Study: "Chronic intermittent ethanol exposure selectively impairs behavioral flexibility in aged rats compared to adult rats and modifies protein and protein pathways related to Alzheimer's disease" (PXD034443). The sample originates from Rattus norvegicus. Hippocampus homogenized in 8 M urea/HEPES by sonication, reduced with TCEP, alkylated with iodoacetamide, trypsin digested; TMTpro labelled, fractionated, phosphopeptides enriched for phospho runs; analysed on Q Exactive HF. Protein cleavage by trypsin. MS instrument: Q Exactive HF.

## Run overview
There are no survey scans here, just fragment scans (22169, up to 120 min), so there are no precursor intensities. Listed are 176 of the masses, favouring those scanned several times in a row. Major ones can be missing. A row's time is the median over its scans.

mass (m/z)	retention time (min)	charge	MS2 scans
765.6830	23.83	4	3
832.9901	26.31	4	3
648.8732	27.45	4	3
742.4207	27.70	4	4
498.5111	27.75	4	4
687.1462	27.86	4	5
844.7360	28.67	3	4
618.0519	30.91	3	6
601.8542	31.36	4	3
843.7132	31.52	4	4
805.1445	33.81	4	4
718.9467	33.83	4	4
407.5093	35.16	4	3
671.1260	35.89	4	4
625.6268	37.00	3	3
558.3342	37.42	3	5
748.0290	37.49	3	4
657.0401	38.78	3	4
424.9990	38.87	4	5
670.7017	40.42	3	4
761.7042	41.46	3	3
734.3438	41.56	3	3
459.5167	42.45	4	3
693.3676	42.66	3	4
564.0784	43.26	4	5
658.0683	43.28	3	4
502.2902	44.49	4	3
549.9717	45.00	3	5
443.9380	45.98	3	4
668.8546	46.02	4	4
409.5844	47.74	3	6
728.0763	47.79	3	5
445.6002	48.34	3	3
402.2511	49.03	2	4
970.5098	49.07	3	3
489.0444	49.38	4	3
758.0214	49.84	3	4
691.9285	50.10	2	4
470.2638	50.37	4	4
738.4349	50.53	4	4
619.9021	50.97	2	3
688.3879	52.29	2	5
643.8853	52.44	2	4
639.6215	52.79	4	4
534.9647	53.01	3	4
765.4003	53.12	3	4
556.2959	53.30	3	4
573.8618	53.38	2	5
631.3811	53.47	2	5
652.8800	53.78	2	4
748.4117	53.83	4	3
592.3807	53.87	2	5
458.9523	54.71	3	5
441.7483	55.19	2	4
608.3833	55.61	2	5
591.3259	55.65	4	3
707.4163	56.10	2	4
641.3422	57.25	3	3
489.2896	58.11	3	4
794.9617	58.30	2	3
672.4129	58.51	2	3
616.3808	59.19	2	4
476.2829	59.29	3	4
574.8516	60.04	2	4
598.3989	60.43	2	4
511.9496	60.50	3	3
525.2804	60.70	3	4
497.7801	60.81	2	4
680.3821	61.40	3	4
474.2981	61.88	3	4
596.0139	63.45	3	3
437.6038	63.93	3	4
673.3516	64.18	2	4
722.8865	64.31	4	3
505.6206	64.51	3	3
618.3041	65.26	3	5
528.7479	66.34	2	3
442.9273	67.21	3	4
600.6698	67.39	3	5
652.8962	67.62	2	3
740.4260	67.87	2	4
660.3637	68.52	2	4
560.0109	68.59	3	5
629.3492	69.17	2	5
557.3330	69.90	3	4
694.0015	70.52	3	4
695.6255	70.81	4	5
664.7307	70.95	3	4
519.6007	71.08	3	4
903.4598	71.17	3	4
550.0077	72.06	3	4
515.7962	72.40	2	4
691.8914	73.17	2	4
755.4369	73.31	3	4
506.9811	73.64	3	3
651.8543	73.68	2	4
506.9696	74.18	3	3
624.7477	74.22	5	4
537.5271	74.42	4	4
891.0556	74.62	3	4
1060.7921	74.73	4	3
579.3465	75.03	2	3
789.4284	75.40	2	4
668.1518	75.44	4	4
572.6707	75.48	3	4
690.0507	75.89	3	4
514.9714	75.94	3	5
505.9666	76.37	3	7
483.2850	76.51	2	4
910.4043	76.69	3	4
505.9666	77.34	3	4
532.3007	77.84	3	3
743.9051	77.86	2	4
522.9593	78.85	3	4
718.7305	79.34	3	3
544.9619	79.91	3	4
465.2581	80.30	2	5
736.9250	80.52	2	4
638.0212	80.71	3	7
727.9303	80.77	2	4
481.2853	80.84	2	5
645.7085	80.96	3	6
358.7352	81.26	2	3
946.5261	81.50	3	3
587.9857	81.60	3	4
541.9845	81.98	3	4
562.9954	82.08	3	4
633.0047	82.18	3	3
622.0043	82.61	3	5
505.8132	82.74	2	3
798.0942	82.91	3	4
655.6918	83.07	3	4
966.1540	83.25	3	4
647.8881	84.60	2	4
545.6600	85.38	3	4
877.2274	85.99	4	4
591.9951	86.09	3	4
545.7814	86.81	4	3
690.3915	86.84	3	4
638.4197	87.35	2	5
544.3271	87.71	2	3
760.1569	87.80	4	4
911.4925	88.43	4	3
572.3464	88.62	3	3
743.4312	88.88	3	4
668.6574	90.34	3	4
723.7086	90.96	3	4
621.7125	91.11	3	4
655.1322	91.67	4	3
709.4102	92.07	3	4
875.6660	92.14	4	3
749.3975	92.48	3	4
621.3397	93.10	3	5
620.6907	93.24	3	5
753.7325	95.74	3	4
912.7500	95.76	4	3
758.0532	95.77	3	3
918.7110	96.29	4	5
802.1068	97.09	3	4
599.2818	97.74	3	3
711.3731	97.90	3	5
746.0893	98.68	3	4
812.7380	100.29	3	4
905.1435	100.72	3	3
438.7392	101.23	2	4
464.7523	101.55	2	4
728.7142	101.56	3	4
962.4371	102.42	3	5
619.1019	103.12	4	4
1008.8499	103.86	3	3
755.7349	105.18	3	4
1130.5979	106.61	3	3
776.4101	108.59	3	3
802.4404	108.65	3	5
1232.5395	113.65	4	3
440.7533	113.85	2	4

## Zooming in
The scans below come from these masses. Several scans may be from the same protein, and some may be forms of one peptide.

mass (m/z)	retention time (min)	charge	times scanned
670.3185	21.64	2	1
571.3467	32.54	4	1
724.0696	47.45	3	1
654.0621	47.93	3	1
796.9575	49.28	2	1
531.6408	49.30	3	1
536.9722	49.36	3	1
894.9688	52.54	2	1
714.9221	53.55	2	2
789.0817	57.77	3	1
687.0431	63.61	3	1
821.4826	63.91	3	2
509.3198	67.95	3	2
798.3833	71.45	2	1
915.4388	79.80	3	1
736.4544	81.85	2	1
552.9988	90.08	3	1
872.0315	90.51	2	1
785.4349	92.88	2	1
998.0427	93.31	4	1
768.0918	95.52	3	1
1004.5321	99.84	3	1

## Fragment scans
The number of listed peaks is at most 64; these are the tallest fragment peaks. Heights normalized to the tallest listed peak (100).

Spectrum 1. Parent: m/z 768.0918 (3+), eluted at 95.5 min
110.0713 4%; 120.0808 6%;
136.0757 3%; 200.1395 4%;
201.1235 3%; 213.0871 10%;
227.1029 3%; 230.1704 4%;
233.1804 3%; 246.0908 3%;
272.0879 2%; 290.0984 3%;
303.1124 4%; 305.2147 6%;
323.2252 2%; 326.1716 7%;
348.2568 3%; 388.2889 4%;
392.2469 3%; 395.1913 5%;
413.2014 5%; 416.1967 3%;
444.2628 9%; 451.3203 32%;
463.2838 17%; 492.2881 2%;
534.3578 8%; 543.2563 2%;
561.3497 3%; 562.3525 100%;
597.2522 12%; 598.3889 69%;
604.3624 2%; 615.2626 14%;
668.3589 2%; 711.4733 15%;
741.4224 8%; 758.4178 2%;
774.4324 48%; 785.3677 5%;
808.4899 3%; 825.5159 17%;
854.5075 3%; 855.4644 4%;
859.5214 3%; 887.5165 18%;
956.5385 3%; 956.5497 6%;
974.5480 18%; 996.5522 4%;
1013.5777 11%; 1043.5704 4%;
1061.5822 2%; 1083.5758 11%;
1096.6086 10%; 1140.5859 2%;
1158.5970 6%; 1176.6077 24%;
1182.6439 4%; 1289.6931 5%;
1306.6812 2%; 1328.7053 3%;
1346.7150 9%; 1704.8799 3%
Assignment: (tmtpro)-SAVPDLSSDLGMNIFK(tmtpro) (high)
Protein: Unc-80 homolog, NALCN channel complex subunit (Unc80, D3ZXX3)
Explained peaks: 562.3525: b3; 598.3889: y2; 774.4324: b5; 451.3203: y1; 1176.6077: b9; 887.5165: b6; 974.5480: b7; 825.5159: y4; 463.2838: b2; 711.4733: y3; 615.2626: internal PDLSSD; 1013.5777: y6; 213.0871: internal PD; 1346.7150: b11; 534.3578: a3; 326.1716: internal PDL; 120.0808: F immonium; 956.5497: y5; 1158.5970: b9-H2O; 305.2147: cleaved tag; 1289.6931: b10; 413.2014: internal PDLS; 996.5522: y6-NH3; 1043.5704: b8-H2O; 303.1124: internal GMN; 392.2469: b1; 201.1235: internal LS; 808.4899: y4-NH3; 859.5214: a6; 246.0908: internal MN; 416.1967: internal LGMN; 1704.8799: b14; 956.5385: b7-H2O; 290.0984: internal SSD; 272.0879: internal SSD-H2O; 1061.5822: b8

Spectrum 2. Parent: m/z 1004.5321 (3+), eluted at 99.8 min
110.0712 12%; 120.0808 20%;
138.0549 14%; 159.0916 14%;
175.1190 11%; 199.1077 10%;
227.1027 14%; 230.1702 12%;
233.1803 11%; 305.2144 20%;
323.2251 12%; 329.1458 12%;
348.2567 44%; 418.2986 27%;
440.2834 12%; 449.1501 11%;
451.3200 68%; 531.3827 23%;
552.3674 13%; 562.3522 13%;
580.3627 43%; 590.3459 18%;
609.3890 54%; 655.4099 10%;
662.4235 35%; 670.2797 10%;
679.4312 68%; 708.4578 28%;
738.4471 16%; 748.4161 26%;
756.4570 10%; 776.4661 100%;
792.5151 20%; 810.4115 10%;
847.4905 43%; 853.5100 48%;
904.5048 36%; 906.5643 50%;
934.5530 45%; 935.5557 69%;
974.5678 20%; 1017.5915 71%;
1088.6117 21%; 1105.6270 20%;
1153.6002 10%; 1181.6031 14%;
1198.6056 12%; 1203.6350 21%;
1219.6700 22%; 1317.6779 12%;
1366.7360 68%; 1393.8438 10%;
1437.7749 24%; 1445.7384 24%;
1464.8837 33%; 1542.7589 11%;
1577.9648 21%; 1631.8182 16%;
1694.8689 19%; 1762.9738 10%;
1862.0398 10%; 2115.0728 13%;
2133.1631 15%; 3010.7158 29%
Assignment: (tmtpro)-LLMNPTNDGGQWDM(ox)LVNIVEK(tmtpro) (fairly high)
Protein: Bleomycin hydrolase (Blmh, P70645)
Explained peaks: 776.4661: b4; 451.3200: y1; 679.4312: y3; 906.5643: y5; 580.3627: y2; 662.4235: b3; 418.2986: b1; 1445.7384: b11; 531.3827: b2; 1203.6350: b8; 1088.6117: b7; 792.5151: y4; 974.5678: b6; 305.2144: cleaved tag; 1631.8182: b12; 159.0916: W immonium; 562.3522: y2-H2O; 440.2834: internal LVNI; 1317.6779: b10; 449.1501: internal WDM(ox)

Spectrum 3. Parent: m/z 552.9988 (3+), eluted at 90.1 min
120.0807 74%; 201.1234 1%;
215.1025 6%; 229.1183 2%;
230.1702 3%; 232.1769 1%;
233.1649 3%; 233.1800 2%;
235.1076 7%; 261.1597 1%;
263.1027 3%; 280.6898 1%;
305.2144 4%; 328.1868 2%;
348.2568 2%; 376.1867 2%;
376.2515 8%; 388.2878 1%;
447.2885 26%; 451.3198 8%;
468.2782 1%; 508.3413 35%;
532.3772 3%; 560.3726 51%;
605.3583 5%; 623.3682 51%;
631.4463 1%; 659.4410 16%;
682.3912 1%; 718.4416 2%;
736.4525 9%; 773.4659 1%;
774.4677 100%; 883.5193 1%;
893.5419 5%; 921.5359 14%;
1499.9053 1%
Assignment: (tmtpro)-AALVDFLDGK(tmtpro) (high)
Protein: SKI3 subunit of superkiller complex (Skic3, D3ZL50)
Explained peaks: 774.4677: b5; 120.0807: F immonium; 560.3726: b3; 623.3682: y3; 508.3413: y2; 447.2885: b2; 659.4410: b4; 921.5359: b6; 736.4525: y4; 376.2515: b1; 451.3198: y1; 235.1076: internal DF-CO; 215.1025: internal VD; 605.3583: y3-H2O; 893.5419: a6; 305.2144: cleaved tag; 532.3772: a3; 263.1027: internal DF; 233.1649: internal FL-CO; 328.1868: internal LVD; 718.4416: y4-H2O; 376.1867: internal DFL; 229.1183: internal LD; 348.2568: a1; 261.1597: internal FL; 201.1234: internal LD-CO; 631.4463: a4; 883.5193: y5

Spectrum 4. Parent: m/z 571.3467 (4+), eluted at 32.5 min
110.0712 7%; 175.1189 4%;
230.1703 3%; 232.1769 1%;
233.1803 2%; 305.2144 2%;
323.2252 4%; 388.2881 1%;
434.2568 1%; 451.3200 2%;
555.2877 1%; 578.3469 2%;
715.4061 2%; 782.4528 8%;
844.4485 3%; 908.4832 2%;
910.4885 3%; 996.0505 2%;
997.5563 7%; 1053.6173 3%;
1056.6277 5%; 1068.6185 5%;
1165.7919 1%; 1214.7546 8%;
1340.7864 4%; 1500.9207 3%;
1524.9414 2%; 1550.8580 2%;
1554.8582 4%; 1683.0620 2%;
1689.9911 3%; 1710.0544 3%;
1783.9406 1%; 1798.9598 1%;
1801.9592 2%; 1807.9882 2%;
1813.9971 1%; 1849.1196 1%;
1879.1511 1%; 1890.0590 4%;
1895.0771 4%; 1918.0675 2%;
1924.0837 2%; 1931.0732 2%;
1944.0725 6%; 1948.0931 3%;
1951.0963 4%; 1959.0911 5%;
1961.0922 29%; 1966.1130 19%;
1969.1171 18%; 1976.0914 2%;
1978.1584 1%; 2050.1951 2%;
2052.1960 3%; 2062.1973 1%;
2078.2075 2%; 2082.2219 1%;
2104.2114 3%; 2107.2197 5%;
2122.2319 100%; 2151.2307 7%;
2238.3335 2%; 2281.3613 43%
Assignment: (tmtpro)-EK(tmtpro)SDK(tmtpro)PLPAGTAR (medium)
Protein: Eukaryotic translation initiation factor 4 gamma, 3 (Eif4g3, A0A8I6A378), if the peptide is right
Explained peaks: 1214.7546: y9; 782.4528: y8; 1068.6185: b4; 175.1189: y1; 1500.9207: b5; 305.2144: cleaved tag; 434.2568: b1; 555.2877: y6-NH3; 1879.1511: b9; 1849.1196: y12

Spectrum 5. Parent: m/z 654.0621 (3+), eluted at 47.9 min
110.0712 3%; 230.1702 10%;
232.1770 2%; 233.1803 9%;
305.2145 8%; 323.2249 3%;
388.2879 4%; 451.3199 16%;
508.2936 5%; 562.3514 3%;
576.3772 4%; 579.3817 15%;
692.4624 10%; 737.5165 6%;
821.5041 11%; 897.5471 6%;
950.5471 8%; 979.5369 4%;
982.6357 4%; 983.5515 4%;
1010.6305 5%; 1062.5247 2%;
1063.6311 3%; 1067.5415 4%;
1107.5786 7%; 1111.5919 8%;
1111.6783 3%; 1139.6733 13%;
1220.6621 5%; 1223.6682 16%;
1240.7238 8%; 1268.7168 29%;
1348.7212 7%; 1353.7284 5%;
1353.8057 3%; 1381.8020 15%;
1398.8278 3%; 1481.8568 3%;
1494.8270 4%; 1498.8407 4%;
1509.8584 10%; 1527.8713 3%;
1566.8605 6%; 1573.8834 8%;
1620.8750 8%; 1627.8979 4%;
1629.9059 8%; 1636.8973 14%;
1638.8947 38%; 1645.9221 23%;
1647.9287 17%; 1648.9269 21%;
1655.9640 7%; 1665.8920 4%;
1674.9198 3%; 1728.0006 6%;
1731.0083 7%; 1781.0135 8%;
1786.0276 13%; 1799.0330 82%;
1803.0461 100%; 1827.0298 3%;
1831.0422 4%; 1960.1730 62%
Assignment: (tmtpro)-K(tmtpro)C(cam)LEELQK(tmtpro) (high)
Protein: Proteasome subunit beta type-2 (Psmb2, P40307)
Explained peaks: 1960.1730: p; 1268.7168: b5; 451.3199: y1; 1223.6682: y7; 579.3817: y2; 1381.8020: b6; 1139.6733: b4; 821.5041: y4; 692.4624: y3; 1509.8584: b7; 305.2145: cleaved tag; 950.5471: y5; 1240.7238: a5; 737.5165: b1; 897.5471: b2; 1010.6305: b3; 982.6357: a3; 562.3514: y2-NH3; 1063.6311: y6; 1353.8057: a6; 1111.6783: a4; 1481.8568: a7

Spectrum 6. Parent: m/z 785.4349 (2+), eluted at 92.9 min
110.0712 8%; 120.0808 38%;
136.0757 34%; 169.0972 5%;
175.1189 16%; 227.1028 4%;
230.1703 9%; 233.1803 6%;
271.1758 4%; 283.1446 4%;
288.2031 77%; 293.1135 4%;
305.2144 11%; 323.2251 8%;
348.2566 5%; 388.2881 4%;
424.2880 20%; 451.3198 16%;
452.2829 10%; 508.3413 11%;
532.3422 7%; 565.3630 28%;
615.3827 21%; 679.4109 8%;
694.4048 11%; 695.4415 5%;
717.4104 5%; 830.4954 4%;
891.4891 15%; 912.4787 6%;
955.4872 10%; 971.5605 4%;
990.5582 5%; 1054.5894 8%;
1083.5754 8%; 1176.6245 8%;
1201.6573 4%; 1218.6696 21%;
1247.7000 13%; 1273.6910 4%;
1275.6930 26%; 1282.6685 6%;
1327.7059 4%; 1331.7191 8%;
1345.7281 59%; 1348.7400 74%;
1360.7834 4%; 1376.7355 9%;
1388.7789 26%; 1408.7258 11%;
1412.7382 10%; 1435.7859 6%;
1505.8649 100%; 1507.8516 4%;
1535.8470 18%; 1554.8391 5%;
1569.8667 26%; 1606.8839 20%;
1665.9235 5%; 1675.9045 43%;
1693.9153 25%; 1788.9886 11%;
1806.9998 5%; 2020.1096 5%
Assignment: (tmtpro)-FM(ox)LQDVIDLR (low); or (tmtpro)-FM(ox)LQDVLDLR (low)
Leucine and isoleucine cannot be told apart here.
Protein: Eukaryotic translation initiation factor 4 gamma, 3 (Eif4g3, A0A8I6A378)
Explained peaks, assuming the first: 288.2031: y2; 120.0808: F immonium; 1569.8667: p; 1218.6696: b8-CH4SO; 615.3827: y5; 424.2880: a1; 175.1189: y1; 891.4891: b5-CH4SO; 305.2144: cleaved tag; 452.2829: b1; 955.4872: b5; 1054.5894: y9-CH4SO; 1282.6685: b8; 990.5582: b6-CH4SO; 271.1758: y2-NH3; 971.5605: y8

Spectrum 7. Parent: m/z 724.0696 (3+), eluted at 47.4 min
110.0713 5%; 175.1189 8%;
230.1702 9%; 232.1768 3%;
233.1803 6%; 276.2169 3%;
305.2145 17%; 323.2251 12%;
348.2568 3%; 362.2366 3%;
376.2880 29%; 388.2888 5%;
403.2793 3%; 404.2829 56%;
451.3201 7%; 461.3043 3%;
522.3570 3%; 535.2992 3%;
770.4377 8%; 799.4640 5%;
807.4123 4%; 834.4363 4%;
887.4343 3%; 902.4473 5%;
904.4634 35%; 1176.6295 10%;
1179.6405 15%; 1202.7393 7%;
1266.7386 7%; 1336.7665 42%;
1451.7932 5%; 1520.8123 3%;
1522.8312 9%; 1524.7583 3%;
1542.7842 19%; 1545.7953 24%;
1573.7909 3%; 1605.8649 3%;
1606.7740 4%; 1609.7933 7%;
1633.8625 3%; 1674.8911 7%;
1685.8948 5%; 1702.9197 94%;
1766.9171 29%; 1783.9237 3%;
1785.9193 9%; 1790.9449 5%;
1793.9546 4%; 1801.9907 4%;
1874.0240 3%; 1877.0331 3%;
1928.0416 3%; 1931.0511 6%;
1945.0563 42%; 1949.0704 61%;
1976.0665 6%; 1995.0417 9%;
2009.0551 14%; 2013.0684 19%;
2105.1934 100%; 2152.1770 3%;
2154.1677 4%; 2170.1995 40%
Assignment: (tmtpro)-VPM(ox)ADK(tmtpro)PGNTVNFR (high)
Protein: Eukaryotic translation initiation factor 4 gamma, 3 (Eif4g3, A0A8I6A378)
Explained peaks: 1702.9197: y13-CH4SO; 404.2829: b1; 1336.7665: y9; 2170.1995: p; 904.4634: y8; 376.2880: a1; 1766.9171: y13; 305.2145: cleaved tag; 1522.8312: y11; 770.4377: b5-CH4SO; 175.1189: y1; 1202.7393: b6-CH4SO; 1266.7386: b6; 1451.7932: y10; 807.4123: y7; 834.4363: b5; 1605.8649: y12-CH4SO; 535.2992: y4; 887.4343: y8-NH3

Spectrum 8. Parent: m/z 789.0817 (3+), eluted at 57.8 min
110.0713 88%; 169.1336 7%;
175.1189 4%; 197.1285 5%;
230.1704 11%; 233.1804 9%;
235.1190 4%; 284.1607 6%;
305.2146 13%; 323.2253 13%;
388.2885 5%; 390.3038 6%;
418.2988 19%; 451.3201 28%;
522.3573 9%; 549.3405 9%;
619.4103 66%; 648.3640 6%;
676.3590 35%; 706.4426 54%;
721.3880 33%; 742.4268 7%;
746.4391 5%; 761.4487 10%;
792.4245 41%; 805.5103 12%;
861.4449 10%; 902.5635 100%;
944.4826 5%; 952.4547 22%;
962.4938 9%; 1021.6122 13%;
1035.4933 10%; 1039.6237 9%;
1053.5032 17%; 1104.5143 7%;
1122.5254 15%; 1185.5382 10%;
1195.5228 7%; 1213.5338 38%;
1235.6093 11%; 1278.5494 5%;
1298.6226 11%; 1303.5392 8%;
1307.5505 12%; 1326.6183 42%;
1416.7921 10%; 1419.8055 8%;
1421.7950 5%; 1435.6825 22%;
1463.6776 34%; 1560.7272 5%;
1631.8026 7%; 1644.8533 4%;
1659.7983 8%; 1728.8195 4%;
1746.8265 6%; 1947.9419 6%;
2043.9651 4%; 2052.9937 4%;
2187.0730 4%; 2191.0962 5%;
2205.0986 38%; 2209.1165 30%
Assignment: (tmtpro)-LMGDAC(cam)TC(cam)LHPVSPAK(tmtpro) (high)
Protein: SKI3 subunit of superkiller complex (Skic3, D3ZL50)
Explained peaks: 902.5635: y6; 110.0713: H immonium; 619.4103: y3; 706.4426: y4; 1326.6183: b9; 792.4245: b5; 1213.5338: b8; 1463.6776: b10; 721.3880: b4; 451.3201: y1; 952.4547: b6; 1435.6825: a10; 418.2988: b1; 1053.5032: b7; 305.2146: cleaved tag; 1021.6122: y7-H2O; 805.5103: y5; 1298.6226: a9; 1035.4933: b7-H2O; 1185.5382: a8; 1039.6237: y7; 549.3405: b2; 522.3573: y2; 1659.7983: b12; 1195.5228: b8-H2O; 169.1336: internal PV-CO; 1631.8026: a12; 284.1607: internal PVS; 648.3640: y9-NH3(2+); 1947.9419: y15; 390.3038: a1; 1746.8265: b13; 197.1285: internal PV; 1560.7272: b11; 1728.8195: b13-H2O; 1644.8533: y12; 235.1190: internal HP

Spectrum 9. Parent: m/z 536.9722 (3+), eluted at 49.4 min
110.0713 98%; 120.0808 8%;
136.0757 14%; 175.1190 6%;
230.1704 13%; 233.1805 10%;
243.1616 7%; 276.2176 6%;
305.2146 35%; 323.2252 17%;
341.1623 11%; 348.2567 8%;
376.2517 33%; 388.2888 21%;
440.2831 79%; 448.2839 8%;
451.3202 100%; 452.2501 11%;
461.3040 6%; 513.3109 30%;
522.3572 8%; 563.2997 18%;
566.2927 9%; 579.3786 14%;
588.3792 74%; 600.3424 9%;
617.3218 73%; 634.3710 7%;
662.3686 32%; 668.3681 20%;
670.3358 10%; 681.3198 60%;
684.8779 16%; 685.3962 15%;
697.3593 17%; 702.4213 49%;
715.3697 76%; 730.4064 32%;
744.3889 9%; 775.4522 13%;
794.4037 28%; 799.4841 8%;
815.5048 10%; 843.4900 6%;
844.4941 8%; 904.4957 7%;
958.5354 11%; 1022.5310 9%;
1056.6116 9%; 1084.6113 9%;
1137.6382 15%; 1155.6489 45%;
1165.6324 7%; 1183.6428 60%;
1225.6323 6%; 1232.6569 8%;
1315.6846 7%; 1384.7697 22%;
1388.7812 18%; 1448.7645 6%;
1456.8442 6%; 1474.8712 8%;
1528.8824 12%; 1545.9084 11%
Assignment: (tmtpro)-M(ox)NDILNHK(tmtpro) (high)
Protein: Bleomycin hydrolase (Blmh, P70645)
Explained peaks: 451.3202: y1; 110.0713: H immonium; 588.3792: y2; 617.3218: b3-CH4SO; 681.3198: b3; 702.4213: y3; 305.2146: cleaved tag; 730.4064: b4-CH4SO; 513.3109: y6-H2O(2+); 794.4037: b4; 685.3962: y3-NH3; 452.2501: b1; 815.5048: y4; 566.2927: b2; 843.4900: b5-CH4SO

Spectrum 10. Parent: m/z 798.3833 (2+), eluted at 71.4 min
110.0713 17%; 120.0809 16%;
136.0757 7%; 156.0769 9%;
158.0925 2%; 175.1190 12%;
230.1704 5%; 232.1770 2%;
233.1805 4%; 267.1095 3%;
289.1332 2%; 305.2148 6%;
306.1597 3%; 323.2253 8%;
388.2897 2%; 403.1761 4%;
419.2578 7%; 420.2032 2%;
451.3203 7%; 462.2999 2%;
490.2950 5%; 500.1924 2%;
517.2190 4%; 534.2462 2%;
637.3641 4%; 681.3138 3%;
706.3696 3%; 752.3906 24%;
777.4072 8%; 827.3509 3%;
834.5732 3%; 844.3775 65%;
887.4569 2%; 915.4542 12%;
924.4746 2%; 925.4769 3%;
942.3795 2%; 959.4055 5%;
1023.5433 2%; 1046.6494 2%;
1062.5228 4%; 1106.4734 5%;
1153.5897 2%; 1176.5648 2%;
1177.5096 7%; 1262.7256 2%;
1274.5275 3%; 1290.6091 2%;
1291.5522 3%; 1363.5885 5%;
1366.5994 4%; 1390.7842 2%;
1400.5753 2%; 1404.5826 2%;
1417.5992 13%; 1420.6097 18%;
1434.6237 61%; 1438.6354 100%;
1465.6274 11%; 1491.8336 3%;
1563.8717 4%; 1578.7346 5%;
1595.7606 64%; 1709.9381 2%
Assignment: (tmtpro)-NAFDYFNNMR (high)
Protein: WD repeat-containing protein 44 (Wdr44, Q9R037)
Explained peaks: 844.3775: y6; 1595.7606: p; 752.3906: b4; 120.0809: F immonium; 175.1190: y1; 915.4542: b5; 419.2578: b1; 1177.5096: y9; 136.0757: Y immonium; 305.2148: cleaved tag; 959.4055: y7; 490.2950: b2; 1106.4734: y8; 517.2190: y4-NH3; 1062.5228: b6; 403.1761: y3-NH3; 637.3641: b3; 681.3138: y5; 827.3509: y6-NH3; 306.1597: y2; 158.0925: y1-NH3; 1176.5648: b7; 942.3795: y7-NH3; 420.2032: y3; 289.1332: y2-NH3; 534.2462: y4; 462.2999: a2; 887.4569: a5; 1290.6091: b8

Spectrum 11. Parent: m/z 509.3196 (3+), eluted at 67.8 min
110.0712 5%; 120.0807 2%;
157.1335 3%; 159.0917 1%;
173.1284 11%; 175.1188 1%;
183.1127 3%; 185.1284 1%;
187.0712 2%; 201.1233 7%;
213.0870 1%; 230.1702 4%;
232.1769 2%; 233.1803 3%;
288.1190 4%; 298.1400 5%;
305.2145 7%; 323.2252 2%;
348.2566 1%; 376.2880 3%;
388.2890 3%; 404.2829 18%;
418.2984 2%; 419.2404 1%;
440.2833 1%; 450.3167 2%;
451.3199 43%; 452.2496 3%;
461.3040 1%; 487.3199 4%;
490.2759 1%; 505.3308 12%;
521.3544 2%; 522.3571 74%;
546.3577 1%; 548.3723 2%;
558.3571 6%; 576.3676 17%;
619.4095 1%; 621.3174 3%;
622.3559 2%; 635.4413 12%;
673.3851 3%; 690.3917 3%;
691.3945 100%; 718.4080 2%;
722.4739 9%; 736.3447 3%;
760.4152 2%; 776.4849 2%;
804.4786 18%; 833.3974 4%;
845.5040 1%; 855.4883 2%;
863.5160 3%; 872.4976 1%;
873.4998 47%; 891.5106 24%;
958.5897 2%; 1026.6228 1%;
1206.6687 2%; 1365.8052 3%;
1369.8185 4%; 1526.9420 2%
Assignment: (tmtpro)-VTADLSLAK(tmtpro) (low); or (tmtpro)-VTADISLAK(tmtpro) (very low)
Leucine and isoleucine cannot be told apart here.
Protein: Voltage-dependent L-type calcium channel subunit beta-3 (Cacnb3, P54287) (or a close relative)
Explained peaks, assuming the first: 691.3945: b4; 522.3571: y2; 873.4998: b6-H2O; 451.3199: y1; 891.5106: b6; 404.2829: b1; 804.4786: b5; 576.3676: b3; 635.4413: y3; 505.3308: b2; 173.1284: internal LS-CO; 722.4739: y4; 305.2145: cleaved tag; 201.1233: internal LS; 558.3571: b3-H2O; 487.3199: b2-H2O; 288.1190: internal TAD; 183.1127: internal LS-H2O; 673.3851: b4-H2O; 376.2880: a1; 863.5160: a6; 157.1335: internal LA-CO; 187.0712: internal AD; 776.4849: a5; 548.3723: a3; 185.1284: internal LA

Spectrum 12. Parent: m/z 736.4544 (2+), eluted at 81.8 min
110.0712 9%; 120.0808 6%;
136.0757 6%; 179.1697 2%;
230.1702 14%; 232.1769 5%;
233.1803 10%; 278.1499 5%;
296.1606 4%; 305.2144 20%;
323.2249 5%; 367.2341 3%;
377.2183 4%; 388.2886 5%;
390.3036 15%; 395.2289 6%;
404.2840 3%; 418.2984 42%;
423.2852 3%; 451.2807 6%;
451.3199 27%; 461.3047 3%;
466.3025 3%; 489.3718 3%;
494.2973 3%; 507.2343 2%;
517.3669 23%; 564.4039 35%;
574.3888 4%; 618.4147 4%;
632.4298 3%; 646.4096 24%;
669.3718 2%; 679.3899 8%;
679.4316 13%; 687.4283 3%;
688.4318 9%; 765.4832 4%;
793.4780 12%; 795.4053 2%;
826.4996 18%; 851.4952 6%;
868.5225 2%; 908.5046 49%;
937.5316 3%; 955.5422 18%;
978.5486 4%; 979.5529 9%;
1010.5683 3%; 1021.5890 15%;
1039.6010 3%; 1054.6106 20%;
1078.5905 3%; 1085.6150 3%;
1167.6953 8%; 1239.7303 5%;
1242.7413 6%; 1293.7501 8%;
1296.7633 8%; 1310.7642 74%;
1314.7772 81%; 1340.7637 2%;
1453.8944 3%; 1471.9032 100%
Assignment: (tmtpro)-LVEFDLK(tmtpro) (high)
Protein: Phenylalanine--tRNA ligase, mitochondrial (Fars2, Q6AYQ3)
Explained peaks: 1471.9032: p; 908.5046: b5; 418.2984: b1; 564.4039: y2; 451.3199: y1; 646.4096: b3; 517.3669: b2; 305.2144: cleaved tag; 1054.6106: y6; 826.4996: y4; 955.5422: y5; 390.3036: a1; 1021.5890: b6; 679.4316: y3; 793.4780: b4; 120.0808: F immonium; 765.4832: a4; 618.4147: a3; 937.5316: y5-H2O; 489.3718: a2

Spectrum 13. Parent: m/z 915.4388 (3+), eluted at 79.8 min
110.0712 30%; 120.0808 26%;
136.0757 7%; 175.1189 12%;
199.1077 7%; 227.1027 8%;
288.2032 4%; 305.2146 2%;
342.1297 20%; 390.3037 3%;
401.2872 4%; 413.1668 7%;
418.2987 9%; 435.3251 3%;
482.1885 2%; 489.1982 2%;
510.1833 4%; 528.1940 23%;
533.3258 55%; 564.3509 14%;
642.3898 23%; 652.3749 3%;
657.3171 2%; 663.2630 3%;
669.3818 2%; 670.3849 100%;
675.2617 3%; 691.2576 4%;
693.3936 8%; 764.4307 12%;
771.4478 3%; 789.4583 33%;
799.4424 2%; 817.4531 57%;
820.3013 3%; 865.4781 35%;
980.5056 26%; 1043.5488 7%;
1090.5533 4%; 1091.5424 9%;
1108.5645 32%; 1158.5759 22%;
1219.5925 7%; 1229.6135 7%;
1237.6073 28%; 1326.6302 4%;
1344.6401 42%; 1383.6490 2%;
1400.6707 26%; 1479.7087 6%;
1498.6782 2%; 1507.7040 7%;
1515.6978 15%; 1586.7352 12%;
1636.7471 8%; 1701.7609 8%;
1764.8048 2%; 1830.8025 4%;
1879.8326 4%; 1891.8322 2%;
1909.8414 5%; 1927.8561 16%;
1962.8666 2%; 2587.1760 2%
Assignment: (tmtpro)-IDHFPEDADYEQDTAEYLLR (high)
Protein: Voltage-dependent calcium channel gamma-3 subunit (Cacng3, Q8VHX0)
Explained peaks: 670.3849: b3; 817.4531: b4; 533.3258: b2; 1344.6401: b9; 865.4781: y7; 789.4583: a4; 1108.5645: y9; 110.0712: H immonium; 1237.6073: y10; 120.0808: F immonium; 980.5056: y8; 1400.6707: y11; 528.1940: internal PEDAD; 642.3898: a3; 1158.5759: b7; 342.1297: internal PED; 1927.8561: y16; 1515.6978: y12; 564.3509: y4; 764.4307: y6; 175.1189: y1; 1586.7352: y13; 1091.5424: y9-NH3; 418.2987: b1; 1701.7609: y14; 227.1027: internal PE; 1636.7471: b11; 693.3936: y5; 1229.6135: b8; 136.0757: Y immonium; 413.1668: internal PEDA; 1043.5488: b6; 1219.5925: y10-H2O; 1507.7040: b10; 199.1077: internal PE-CO; 1479.7087: a10; 1909.8414: y16-H2O; 401.2872: y3; 288.2032: y2; 1326.6302: b9-H2O; 1830.8025: y15; 1879.8326: b13; 1090.5533: y9-H2O; 691.2576: internal PEDADY; 390.3037: a1; 652.3749: b3-H2O; 799.4424: b4-H2O; 1764.8048: b12; 305.2146: cleaved tag; 1498.6782: y12-NH3; 489.1982: internal FPED; 1383.6490: y11-NH3; 1962.8666: b14-H2O

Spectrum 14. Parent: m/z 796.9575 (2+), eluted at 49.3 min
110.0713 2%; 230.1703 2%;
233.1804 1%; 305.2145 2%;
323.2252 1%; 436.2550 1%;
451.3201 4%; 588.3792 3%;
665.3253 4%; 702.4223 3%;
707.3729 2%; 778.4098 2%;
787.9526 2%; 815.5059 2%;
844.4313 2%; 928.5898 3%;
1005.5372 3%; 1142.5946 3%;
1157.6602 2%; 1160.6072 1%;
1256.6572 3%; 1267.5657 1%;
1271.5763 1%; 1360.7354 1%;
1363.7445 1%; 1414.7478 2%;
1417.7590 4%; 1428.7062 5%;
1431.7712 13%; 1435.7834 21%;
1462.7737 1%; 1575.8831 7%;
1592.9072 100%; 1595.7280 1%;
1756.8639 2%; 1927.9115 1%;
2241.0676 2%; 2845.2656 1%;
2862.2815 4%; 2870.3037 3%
Relative to scan 9, this peptide measures about 15.99 Da lighter. Recurring here: that scan's y1, y2, y3 and y4. Shifted by that mass: scan 9's b1 to 436.2550, b3 to 665.3253, b4 to 778.4098.
Assignment: (tmtpro)-MNDILNHK(tmtpro) (high)
Protein: Bleomycin hydrolase (Blmh, P70645)
Explained peaks: 1592.9072: p; 665.3253: b3; 451.3201: y1; 1005.5372: b6; 588.3792: y2; 928.5898: y5; 702.4223: y3; 1142.5946: b7; 778.4098: b4; 787.9526: p-H2O(2+); 815.5059: y4; 1157.6602: y7; 305.2145: cleaved tag; 110.0713: H immonium; 436.2550: b1

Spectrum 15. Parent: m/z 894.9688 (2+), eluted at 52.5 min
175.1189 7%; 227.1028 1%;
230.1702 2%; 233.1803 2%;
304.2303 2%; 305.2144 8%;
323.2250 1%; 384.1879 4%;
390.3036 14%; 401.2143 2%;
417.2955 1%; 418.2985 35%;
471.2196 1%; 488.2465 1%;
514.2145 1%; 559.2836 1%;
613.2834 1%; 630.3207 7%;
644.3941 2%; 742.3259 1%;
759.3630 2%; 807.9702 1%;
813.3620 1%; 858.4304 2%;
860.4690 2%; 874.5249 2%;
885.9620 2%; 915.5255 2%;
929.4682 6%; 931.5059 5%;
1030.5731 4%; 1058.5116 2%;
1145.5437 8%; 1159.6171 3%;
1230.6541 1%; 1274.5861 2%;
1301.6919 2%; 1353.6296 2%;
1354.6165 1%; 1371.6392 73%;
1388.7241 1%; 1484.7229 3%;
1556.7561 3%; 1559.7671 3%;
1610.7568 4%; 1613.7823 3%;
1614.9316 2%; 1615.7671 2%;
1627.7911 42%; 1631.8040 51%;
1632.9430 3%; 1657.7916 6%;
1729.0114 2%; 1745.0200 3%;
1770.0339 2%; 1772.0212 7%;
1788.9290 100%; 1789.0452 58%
Assignment: (tmtpro)-LPESEAVEAASPER (high)
Protein: Threonylcarbamoyl-AMP synthase (Yrdc, Q499R4)
Explained peaks: 1788.9290: p; 1371.6392: y13; 418.2985: b1; 390.3036: a1; 1145.5437: y11; 305.2144: cleaved tag; 175.1189: y1; 630.3207: y6; 929.4682: y9; 931.5059: b6; 384.1879: y3-NH3; 1030.5731: b7; 1159.6171: b8; 759.3630: y7; 1274.5861: y12; 860.4690: b5; 644.3941: b3; 885.9620: p-H2O(2+); 1058.5116: y10; 401.2143: y3; 1353.6296: y13-H2O; 858.4304: y8; 1301.6919: b10; 488.2465: y4; 1230.6541: b9; 1388.7241: b11; 613.2834: internal PESEAV; 471.2196: y4-NH3; 1354.6165: y13-NH3; 559.2836: y5; 514.2145: internal PESEA

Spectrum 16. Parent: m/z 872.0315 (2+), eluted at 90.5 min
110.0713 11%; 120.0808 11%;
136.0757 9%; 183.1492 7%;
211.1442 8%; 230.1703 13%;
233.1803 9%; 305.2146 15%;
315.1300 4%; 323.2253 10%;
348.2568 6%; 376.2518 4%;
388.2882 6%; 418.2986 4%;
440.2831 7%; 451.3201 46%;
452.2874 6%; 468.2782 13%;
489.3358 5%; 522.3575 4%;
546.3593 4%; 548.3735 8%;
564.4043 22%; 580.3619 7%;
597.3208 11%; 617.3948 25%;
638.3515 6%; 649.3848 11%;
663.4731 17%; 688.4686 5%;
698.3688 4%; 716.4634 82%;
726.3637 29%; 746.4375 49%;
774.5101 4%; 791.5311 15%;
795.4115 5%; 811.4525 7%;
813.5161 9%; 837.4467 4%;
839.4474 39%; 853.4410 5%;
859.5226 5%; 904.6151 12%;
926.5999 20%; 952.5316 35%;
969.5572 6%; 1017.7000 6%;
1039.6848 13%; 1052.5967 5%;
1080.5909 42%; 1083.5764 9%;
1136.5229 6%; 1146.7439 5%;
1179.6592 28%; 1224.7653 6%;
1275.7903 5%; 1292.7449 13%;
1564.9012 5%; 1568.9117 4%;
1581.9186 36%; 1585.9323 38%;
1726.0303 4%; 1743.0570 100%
Assignment: (tmtpro)-YEELLQVIK(tmtpro) (high)
Protein: NADPH-dependent 3-demethoxyubiquinone 3-hydroxylase, mitochondrial (Coq7, Q63619)
Explained peaks: 1743.0570: p; 451.3201: y1; 1080.5909: b6; 839.4474: b4; 952.5316: b5; 726.3637: b3; 1179.6592: b7; 564.4043: y2; 663.4731: y3; 791.5311: y4; 305.2146: cleaved tag; 1292.7449: b8; 468.2782: b1; 904.6151: y5; 597.3208: b2; 136.0757: Y immonium; 440.2831: a1; 811.4525: a4; 1017.7000: y6; 1052.5967: a6; 1275.7903: y8; 1146.7439: y7; 698.3688: a3; 774.5101: y4-NH3
Probable second peptide in the scan: (tmtpro)-AIGAVPLIQGEYM(ox)IPC(cam)EK(tmtpro) (3+, m/z 871.81): 489.3358: b2; 546.3593: b3; 580.3619: y2; 617.3948: b4; 716.4634: b5; 813.5161: b6; 837.4467: y4; 926.5999: b7; 1039.6848: b8; 1224.7653: b10

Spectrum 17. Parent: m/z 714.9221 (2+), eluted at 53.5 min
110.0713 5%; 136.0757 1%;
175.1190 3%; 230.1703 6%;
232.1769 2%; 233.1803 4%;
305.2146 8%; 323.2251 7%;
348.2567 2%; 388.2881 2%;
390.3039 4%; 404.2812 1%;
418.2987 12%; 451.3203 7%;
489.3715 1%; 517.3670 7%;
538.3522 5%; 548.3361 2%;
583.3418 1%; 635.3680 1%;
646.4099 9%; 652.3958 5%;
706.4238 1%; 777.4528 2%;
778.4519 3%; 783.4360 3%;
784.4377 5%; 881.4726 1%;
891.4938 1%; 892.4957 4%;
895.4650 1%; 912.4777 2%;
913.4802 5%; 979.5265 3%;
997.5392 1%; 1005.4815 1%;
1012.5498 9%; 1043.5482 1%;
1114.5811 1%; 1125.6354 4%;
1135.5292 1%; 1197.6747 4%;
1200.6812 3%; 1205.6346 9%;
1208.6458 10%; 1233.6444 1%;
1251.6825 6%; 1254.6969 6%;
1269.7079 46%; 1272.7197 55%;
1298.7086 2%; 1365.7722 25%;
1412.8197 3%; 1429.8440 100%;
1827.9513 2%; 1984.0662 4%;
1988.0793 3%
Assignment: (tmtpro)-LVEMNSK(tmtpro) (fairly high)
Protein: SKI3 subunit of superkiller complex (Skic3, D3ZL50)
Explained peaks: 418.2987: b1; 646.4099: b3; 305.2146: cleaved tag; 451.3203: y1; 517.3670: b2; 652.3958: y3; 538.3522: y2; 390.3039: a1; 783.4360: y4; 912.4777: y5; 777.4528: b4; 891.4938: b5; 635.3680: y3-NH3; 489.3715: a2

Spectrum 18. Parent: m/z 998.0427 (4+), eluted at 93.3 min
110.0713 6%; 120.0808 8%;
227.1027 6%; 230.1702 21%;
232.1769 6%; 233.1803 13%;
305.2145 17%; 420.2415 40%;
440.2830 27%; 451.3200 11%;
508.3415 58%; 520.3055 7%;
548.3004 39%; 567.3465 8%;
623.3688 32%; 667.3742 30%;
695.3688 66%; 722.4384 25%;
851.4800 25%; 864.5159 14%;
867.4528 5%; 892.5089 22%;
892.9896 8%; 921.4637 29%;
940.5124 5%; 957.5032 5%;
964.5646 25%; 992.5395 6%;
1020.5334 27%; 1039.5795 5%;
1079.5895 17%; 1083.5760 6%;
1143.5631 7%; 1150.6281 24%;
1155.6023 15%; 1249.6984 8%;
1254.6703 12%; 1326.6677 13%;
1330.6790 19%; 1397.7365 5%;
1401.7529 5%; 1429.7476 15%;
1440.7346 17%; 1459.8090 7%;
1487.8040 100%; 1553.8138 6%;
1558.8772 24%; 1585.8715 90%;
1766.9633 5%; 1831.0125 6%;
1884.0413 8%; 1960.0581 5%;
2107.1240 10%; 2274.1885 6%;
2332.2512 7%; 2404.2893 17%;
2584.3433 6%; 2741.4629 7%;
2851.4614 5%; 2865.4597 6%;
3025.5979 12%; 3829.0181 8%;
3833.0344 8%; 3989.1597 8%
Assignment: unidentified

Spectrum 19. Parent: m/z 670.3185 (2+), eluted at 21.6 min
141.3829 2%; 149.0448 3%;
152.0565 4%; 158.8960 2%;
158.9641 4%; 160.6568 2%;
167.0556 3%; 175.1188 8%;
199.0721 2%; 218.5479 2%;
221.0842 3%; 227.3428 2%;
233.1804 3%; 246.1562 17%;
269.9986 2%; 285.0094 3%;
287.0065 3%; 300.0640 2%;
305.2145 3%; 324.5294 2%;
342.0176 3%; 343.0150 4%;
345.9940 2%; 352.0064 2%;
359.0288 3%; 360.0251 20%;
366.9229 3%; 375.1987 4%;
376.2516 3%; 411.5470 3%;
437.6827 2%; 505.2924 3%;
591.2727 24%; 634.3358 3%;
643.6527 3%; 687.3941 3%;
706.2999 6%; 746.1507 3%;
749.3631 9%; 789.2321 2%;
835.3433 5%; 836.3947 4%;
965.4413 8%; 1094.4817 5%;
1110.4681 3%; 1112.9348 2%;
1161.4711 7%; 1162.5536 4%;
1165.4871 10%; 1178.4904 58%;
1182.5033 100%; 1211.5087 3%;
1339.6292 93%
Assignment: (tmtpro)-AEEDSEEAR (high)
Protein: Hsp90 co-chaperone Cdc37 (Cdc37, Q63692)
Explained peaks: 1339.6292: p; 591.2727: y5; 246.1562: y2; 749.3631: b4; 175.1188: y1; 965.4413: b6; 706.2999: y6; 1094.4817: b7; 835.3433: y7; 836.3947: b5; 375.1987: y3; 634.3358: b3; 505.2924: b2; 376.2516: b1; 305.2145: cleaved tag

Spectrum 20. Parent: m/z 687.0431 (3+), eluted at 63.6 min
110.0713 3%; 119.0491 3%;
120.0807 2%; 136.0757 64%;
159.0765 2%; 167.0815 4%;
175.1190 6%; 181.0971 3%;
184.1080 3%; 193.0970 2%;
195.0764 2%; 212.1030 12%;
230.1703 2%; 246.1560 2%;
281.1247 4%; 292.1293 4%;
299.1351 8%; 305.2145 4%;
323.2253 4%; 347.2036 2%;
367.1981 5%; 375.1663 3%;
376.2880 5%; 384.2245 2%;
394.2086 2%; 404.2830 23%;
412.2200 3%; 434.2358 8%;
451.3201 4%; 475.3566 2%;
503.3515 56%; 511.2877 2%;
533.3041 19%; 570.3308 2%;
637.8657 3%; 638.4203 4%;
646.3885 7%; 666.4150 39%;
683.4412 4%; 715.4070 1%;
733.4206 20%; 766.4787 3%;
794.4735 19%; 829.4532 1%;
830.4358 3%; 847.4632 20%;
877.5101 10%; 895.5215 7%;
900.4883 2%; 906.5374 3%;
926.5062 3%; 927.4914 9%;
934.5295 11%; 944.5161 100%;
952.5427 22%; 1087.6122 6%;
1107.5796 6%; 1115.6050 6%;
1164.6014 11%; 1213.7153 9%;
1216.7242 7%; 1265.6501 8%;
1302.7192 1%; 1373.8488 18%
Assignment: (tmtpro)-VVYQTGYPNSIVSTAR (high)
Protein: SKI3 subunit of superkiller complex (Skic3, D3ZL50)
Explained peaks: 944.5161: y9; 136.0757: Y immonium; 503.3515: b2; 666.4150: b3; 404.2830: b1; 952.5427: b6; 847.4632: y8; 733.4206: y7; 794.4735: b4; 533.3041: y5; 212.1030: internal PN; 934.5295: b6-H2O; 1164.6014: y11; 877.5101: b5-H2O; 927.4914: y9-NH3; 434.2358: y4; 299.1351: internal PNS; 1265.6501: y12; 646.3885: y6; 895.5215: b5; 1115.6050: b7; 1087.6122: a7; 175.1190: y1; 1107.5796: y10; 376.2880: a1; 281.1247: internal PNS-H2O; 292.1293: internal YQ; 638.4203: a3; 305.2145: cleaved tag; 375.1663: internal YPN; 830.4358: y8-NH3; 412.2200: internal PNSI; 184.1080: internal PN-CO; 766.4787: a4; 926.5062: y9-H2O; 475.3566: a2; 159.0765: internal TG; 511.2877: internal PNSIV; 347.2036: y3; 246.1560: y2; 715.4070: y7-H2O; 829.4532: y8-H2O

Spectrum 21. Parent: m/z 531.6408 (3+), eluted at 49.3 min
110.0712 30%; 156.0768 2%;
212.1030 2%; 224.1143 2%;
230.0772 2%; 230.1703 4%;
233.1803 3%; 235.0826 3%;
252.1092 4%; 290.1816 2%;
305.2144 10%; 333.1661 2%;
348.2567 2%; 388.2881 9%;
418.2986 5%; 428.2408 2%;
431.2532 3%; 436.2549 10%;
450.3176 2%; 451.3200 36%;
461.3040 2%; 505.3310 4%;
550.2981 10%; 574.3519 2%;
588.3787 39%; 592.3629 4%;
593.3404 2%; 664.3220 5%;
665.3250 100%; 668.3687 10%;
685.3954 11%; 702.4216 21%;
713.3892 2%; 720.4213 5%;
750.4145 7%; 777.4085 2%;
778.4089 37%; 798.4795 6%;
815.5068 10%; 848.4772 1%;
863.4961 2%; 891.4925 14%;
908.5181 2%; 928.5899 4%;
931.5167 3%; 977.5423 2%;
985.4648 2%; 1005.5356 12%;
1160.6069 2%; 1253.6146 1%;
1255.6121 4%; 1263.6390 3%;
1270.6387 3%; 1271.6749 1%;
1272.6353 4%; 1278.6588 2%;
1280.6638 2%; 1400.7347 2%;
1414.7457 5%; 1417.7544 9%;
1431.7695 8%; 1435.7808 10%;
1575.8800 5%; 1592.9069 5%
The same neutral mass as scan 14, in a different charge state and at about the same time. The peaks in common include that scan's b3, b4, b6, y1, y2, y3, y4 and y5.
Assignment: (tmtpro)-MNDILNHK(tmtpro) (high)
Protein: Bleomycin hydrolase (Blmh, P70645)
Explained peaks: 665.3250: b3; 588.3787: y2; 778.4089: b4; 451.3200: y1; 110.0712: H immonium; 702.4216: y3; 891.4925: b5; 1005.5356: b6; 685.3954: y3-NH3; 815.5068: y4; 550.2981: b2; 305.2144: cleaved tag; 436.2549: b1; 750.4145: a4; 798.4795: y4-NH3; 1592.9069: p; 252.1092: internal NH; 928.5899: y5; 977.5423: a6; 230.0772: internal ND; 863.4961: a5; 224.1143: internal NH-CO

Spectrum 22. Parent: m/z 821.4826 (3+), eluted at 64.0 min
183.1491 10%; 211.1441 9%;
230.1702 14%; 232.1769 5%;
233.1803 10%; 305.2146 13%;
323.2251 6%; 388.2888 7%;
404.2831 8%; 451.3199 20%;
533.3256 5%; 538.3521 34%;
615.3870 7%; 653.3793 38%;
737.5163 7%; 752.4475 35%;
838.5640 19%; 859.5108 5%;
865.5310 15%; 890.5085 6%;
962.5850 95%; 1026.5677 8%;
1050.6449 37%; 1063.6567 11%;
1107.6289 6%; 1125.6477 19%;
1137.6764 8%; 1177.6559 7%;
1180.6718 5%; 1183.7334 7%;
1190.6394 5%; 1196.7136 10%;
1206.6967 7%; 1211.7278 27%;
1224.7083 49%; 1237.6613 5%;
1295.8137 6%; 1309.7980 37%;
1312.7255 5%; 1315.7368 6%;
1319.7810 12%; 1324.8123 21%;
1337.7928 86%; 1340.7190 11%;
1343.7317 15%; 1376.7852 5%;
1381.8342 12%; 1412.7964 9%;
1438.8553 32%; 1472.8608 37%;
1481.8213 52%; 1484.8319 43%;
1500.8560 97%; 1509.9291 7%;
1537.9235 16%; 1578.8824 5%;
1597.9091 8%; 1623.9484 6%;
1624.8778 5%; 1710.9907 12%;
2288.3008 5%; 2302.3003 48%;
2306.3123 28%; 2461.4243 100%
Assignment: (tmtpro)-TK(tmtpro)PDSSLYPLVDSK(tmtpro) (high)
Protein: Serine/arginine repetitive matrix 2 (Srrm2, A0A8I6A2Y2)
Explained peaks: 1500.8560: b8; 962.5850: y6; 1337.7928: b7; 1224.7083: b6; 653.3793: y3; 1050.6449: b4; 1472.8608: a8; 1309.7980: a7; 752.4475: y4; 538.3521: y2; 451.3199: y1; 1125.6477: y7; 838.5640: b2; 865.5310: y5; 305.2146: cleaved tag; 1710.9907: b10; 1319.7810: b7-H2O; 1196.7136: a6; 183.1491: internal PL-CO; 1412.7964: y10; 211.1441: internal PL; 1597.9091: b9; 1137.6764: b5; 1206.6967: b6-H2O; 1107.6289: y7-H2O; 1624.8778: y12

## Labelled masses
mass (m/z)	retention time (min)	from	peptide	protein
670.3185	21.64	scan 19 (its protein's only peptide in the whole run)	(tmtpro)-AEEDSEEAR	Cdc37 (rests on one peptide)
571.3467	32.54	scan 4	(tmtpro)-EK(tmtpro)SDK(tmtpro)PLPAGTAR (uncertain)	Eif4g3, if the peptide is right
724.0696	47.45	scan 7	(tmtpro)-VPM(ox)ADK(tmtpro)PGNTVNFR	Eif4g3
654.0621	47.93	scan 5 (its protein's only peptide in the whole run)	(tmtpro)-K(tmtpro)C(cam)LEELQK(tmtpro)	Psmb2 (rests on one peptide)
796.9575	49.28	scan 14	(tmtpro)-MNDILNHK(tmtpro)	Blmh
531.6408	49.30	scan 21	(tmtpro)-MNDILNHK(tmtpro)	Blmh
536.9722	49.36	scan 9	(tmtpro)-M(ox)NDILNHK(tmtpro)	Blmh
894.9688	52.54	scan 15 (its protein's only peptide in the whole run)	(tmtpro)-LPESEAVEAASPER	Yrdc (rests on one peptide)
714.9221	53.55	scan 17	(tmtpro)-LVEMNSK(tmtpro)	Skic3
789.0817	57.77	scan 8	(tmtpro)-LMGDAC(cam)TC(cam)LHPVSPAK(tmtpro)	Skic3
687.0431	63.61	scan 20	(tmtpro)-VVYQTGYPNSIVSTAR	Skic3
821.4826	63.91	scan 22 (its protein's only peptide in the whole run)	(tmtpro)-TK(tmtpro)PDSSLYPLVDSK(tmtpro)	Srrm2 (rests on one peptide)
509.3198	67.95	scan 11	(tmtpro)-VTADLSLAK(tmtpro) (I or L uncertain)	Cacnb3 (or a close relative)
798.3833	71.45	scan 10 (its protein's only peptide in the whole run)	(tmtpro)-NAFDYFNNMR	Wdr44 (rests on one peptide)
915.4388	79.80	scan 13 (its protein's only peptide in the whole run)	(tmtpro)-IDHFPEDADYEQDTAEYLLR	Cacng3 (rests on one peptide)
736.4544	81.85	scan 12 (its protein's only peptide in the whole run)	(tmtpro)-LVEFDLK(tmtpro)	Fars2 (rests on one peptide)
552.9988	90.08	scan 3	(tmtpro)-AALVDFLDGK(tmtpro)	Skic3
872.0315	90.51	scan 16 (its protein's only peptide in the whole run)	(tmtpro)-YEELLQVIK(tmtpro)	Coq7 (rests on one peptide)
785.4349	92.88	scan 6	(tmtpro)-FM(ox)LQDVIDLR (I or L uncertain)	Eif4g3
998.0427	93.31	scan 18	unassigned	-
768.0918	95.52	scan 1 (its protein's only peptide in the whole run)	(tmtpro)-SAVPDLSSDLGMNIFK(tmtpro)	Unc80 (rests on one peptide)
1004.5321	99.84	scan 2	(tmtpro)-LLMNPTNDGGQWDM(ox)LVNIVEK(tmtpro)	Blmh

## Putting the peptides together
- Scans 2, 9, 14 and 21: 2 peptides of Bleomycin hydrolase (Blmh, P70645). These scans cover residues 136-156 and 177-184 of its 454 residues.
- Scans 3, 8, 17 and 20: 4 peptides of SKI3 subunit of superkiller complex (Skic3, D3ZL50). These scans cover residues 264-270, 682-691, 719-734 and 1507-1522 of its 1563 residues.
- Scans 6 and 7: 2 peptides of Eukaryotic translation initiation factor 4 gamma, 3 (Eif4g3, A0A8I6A378). These scans cover residues 1006-1019 and 1156-1165 of its 1769 residues. Scan 4 may belong here too.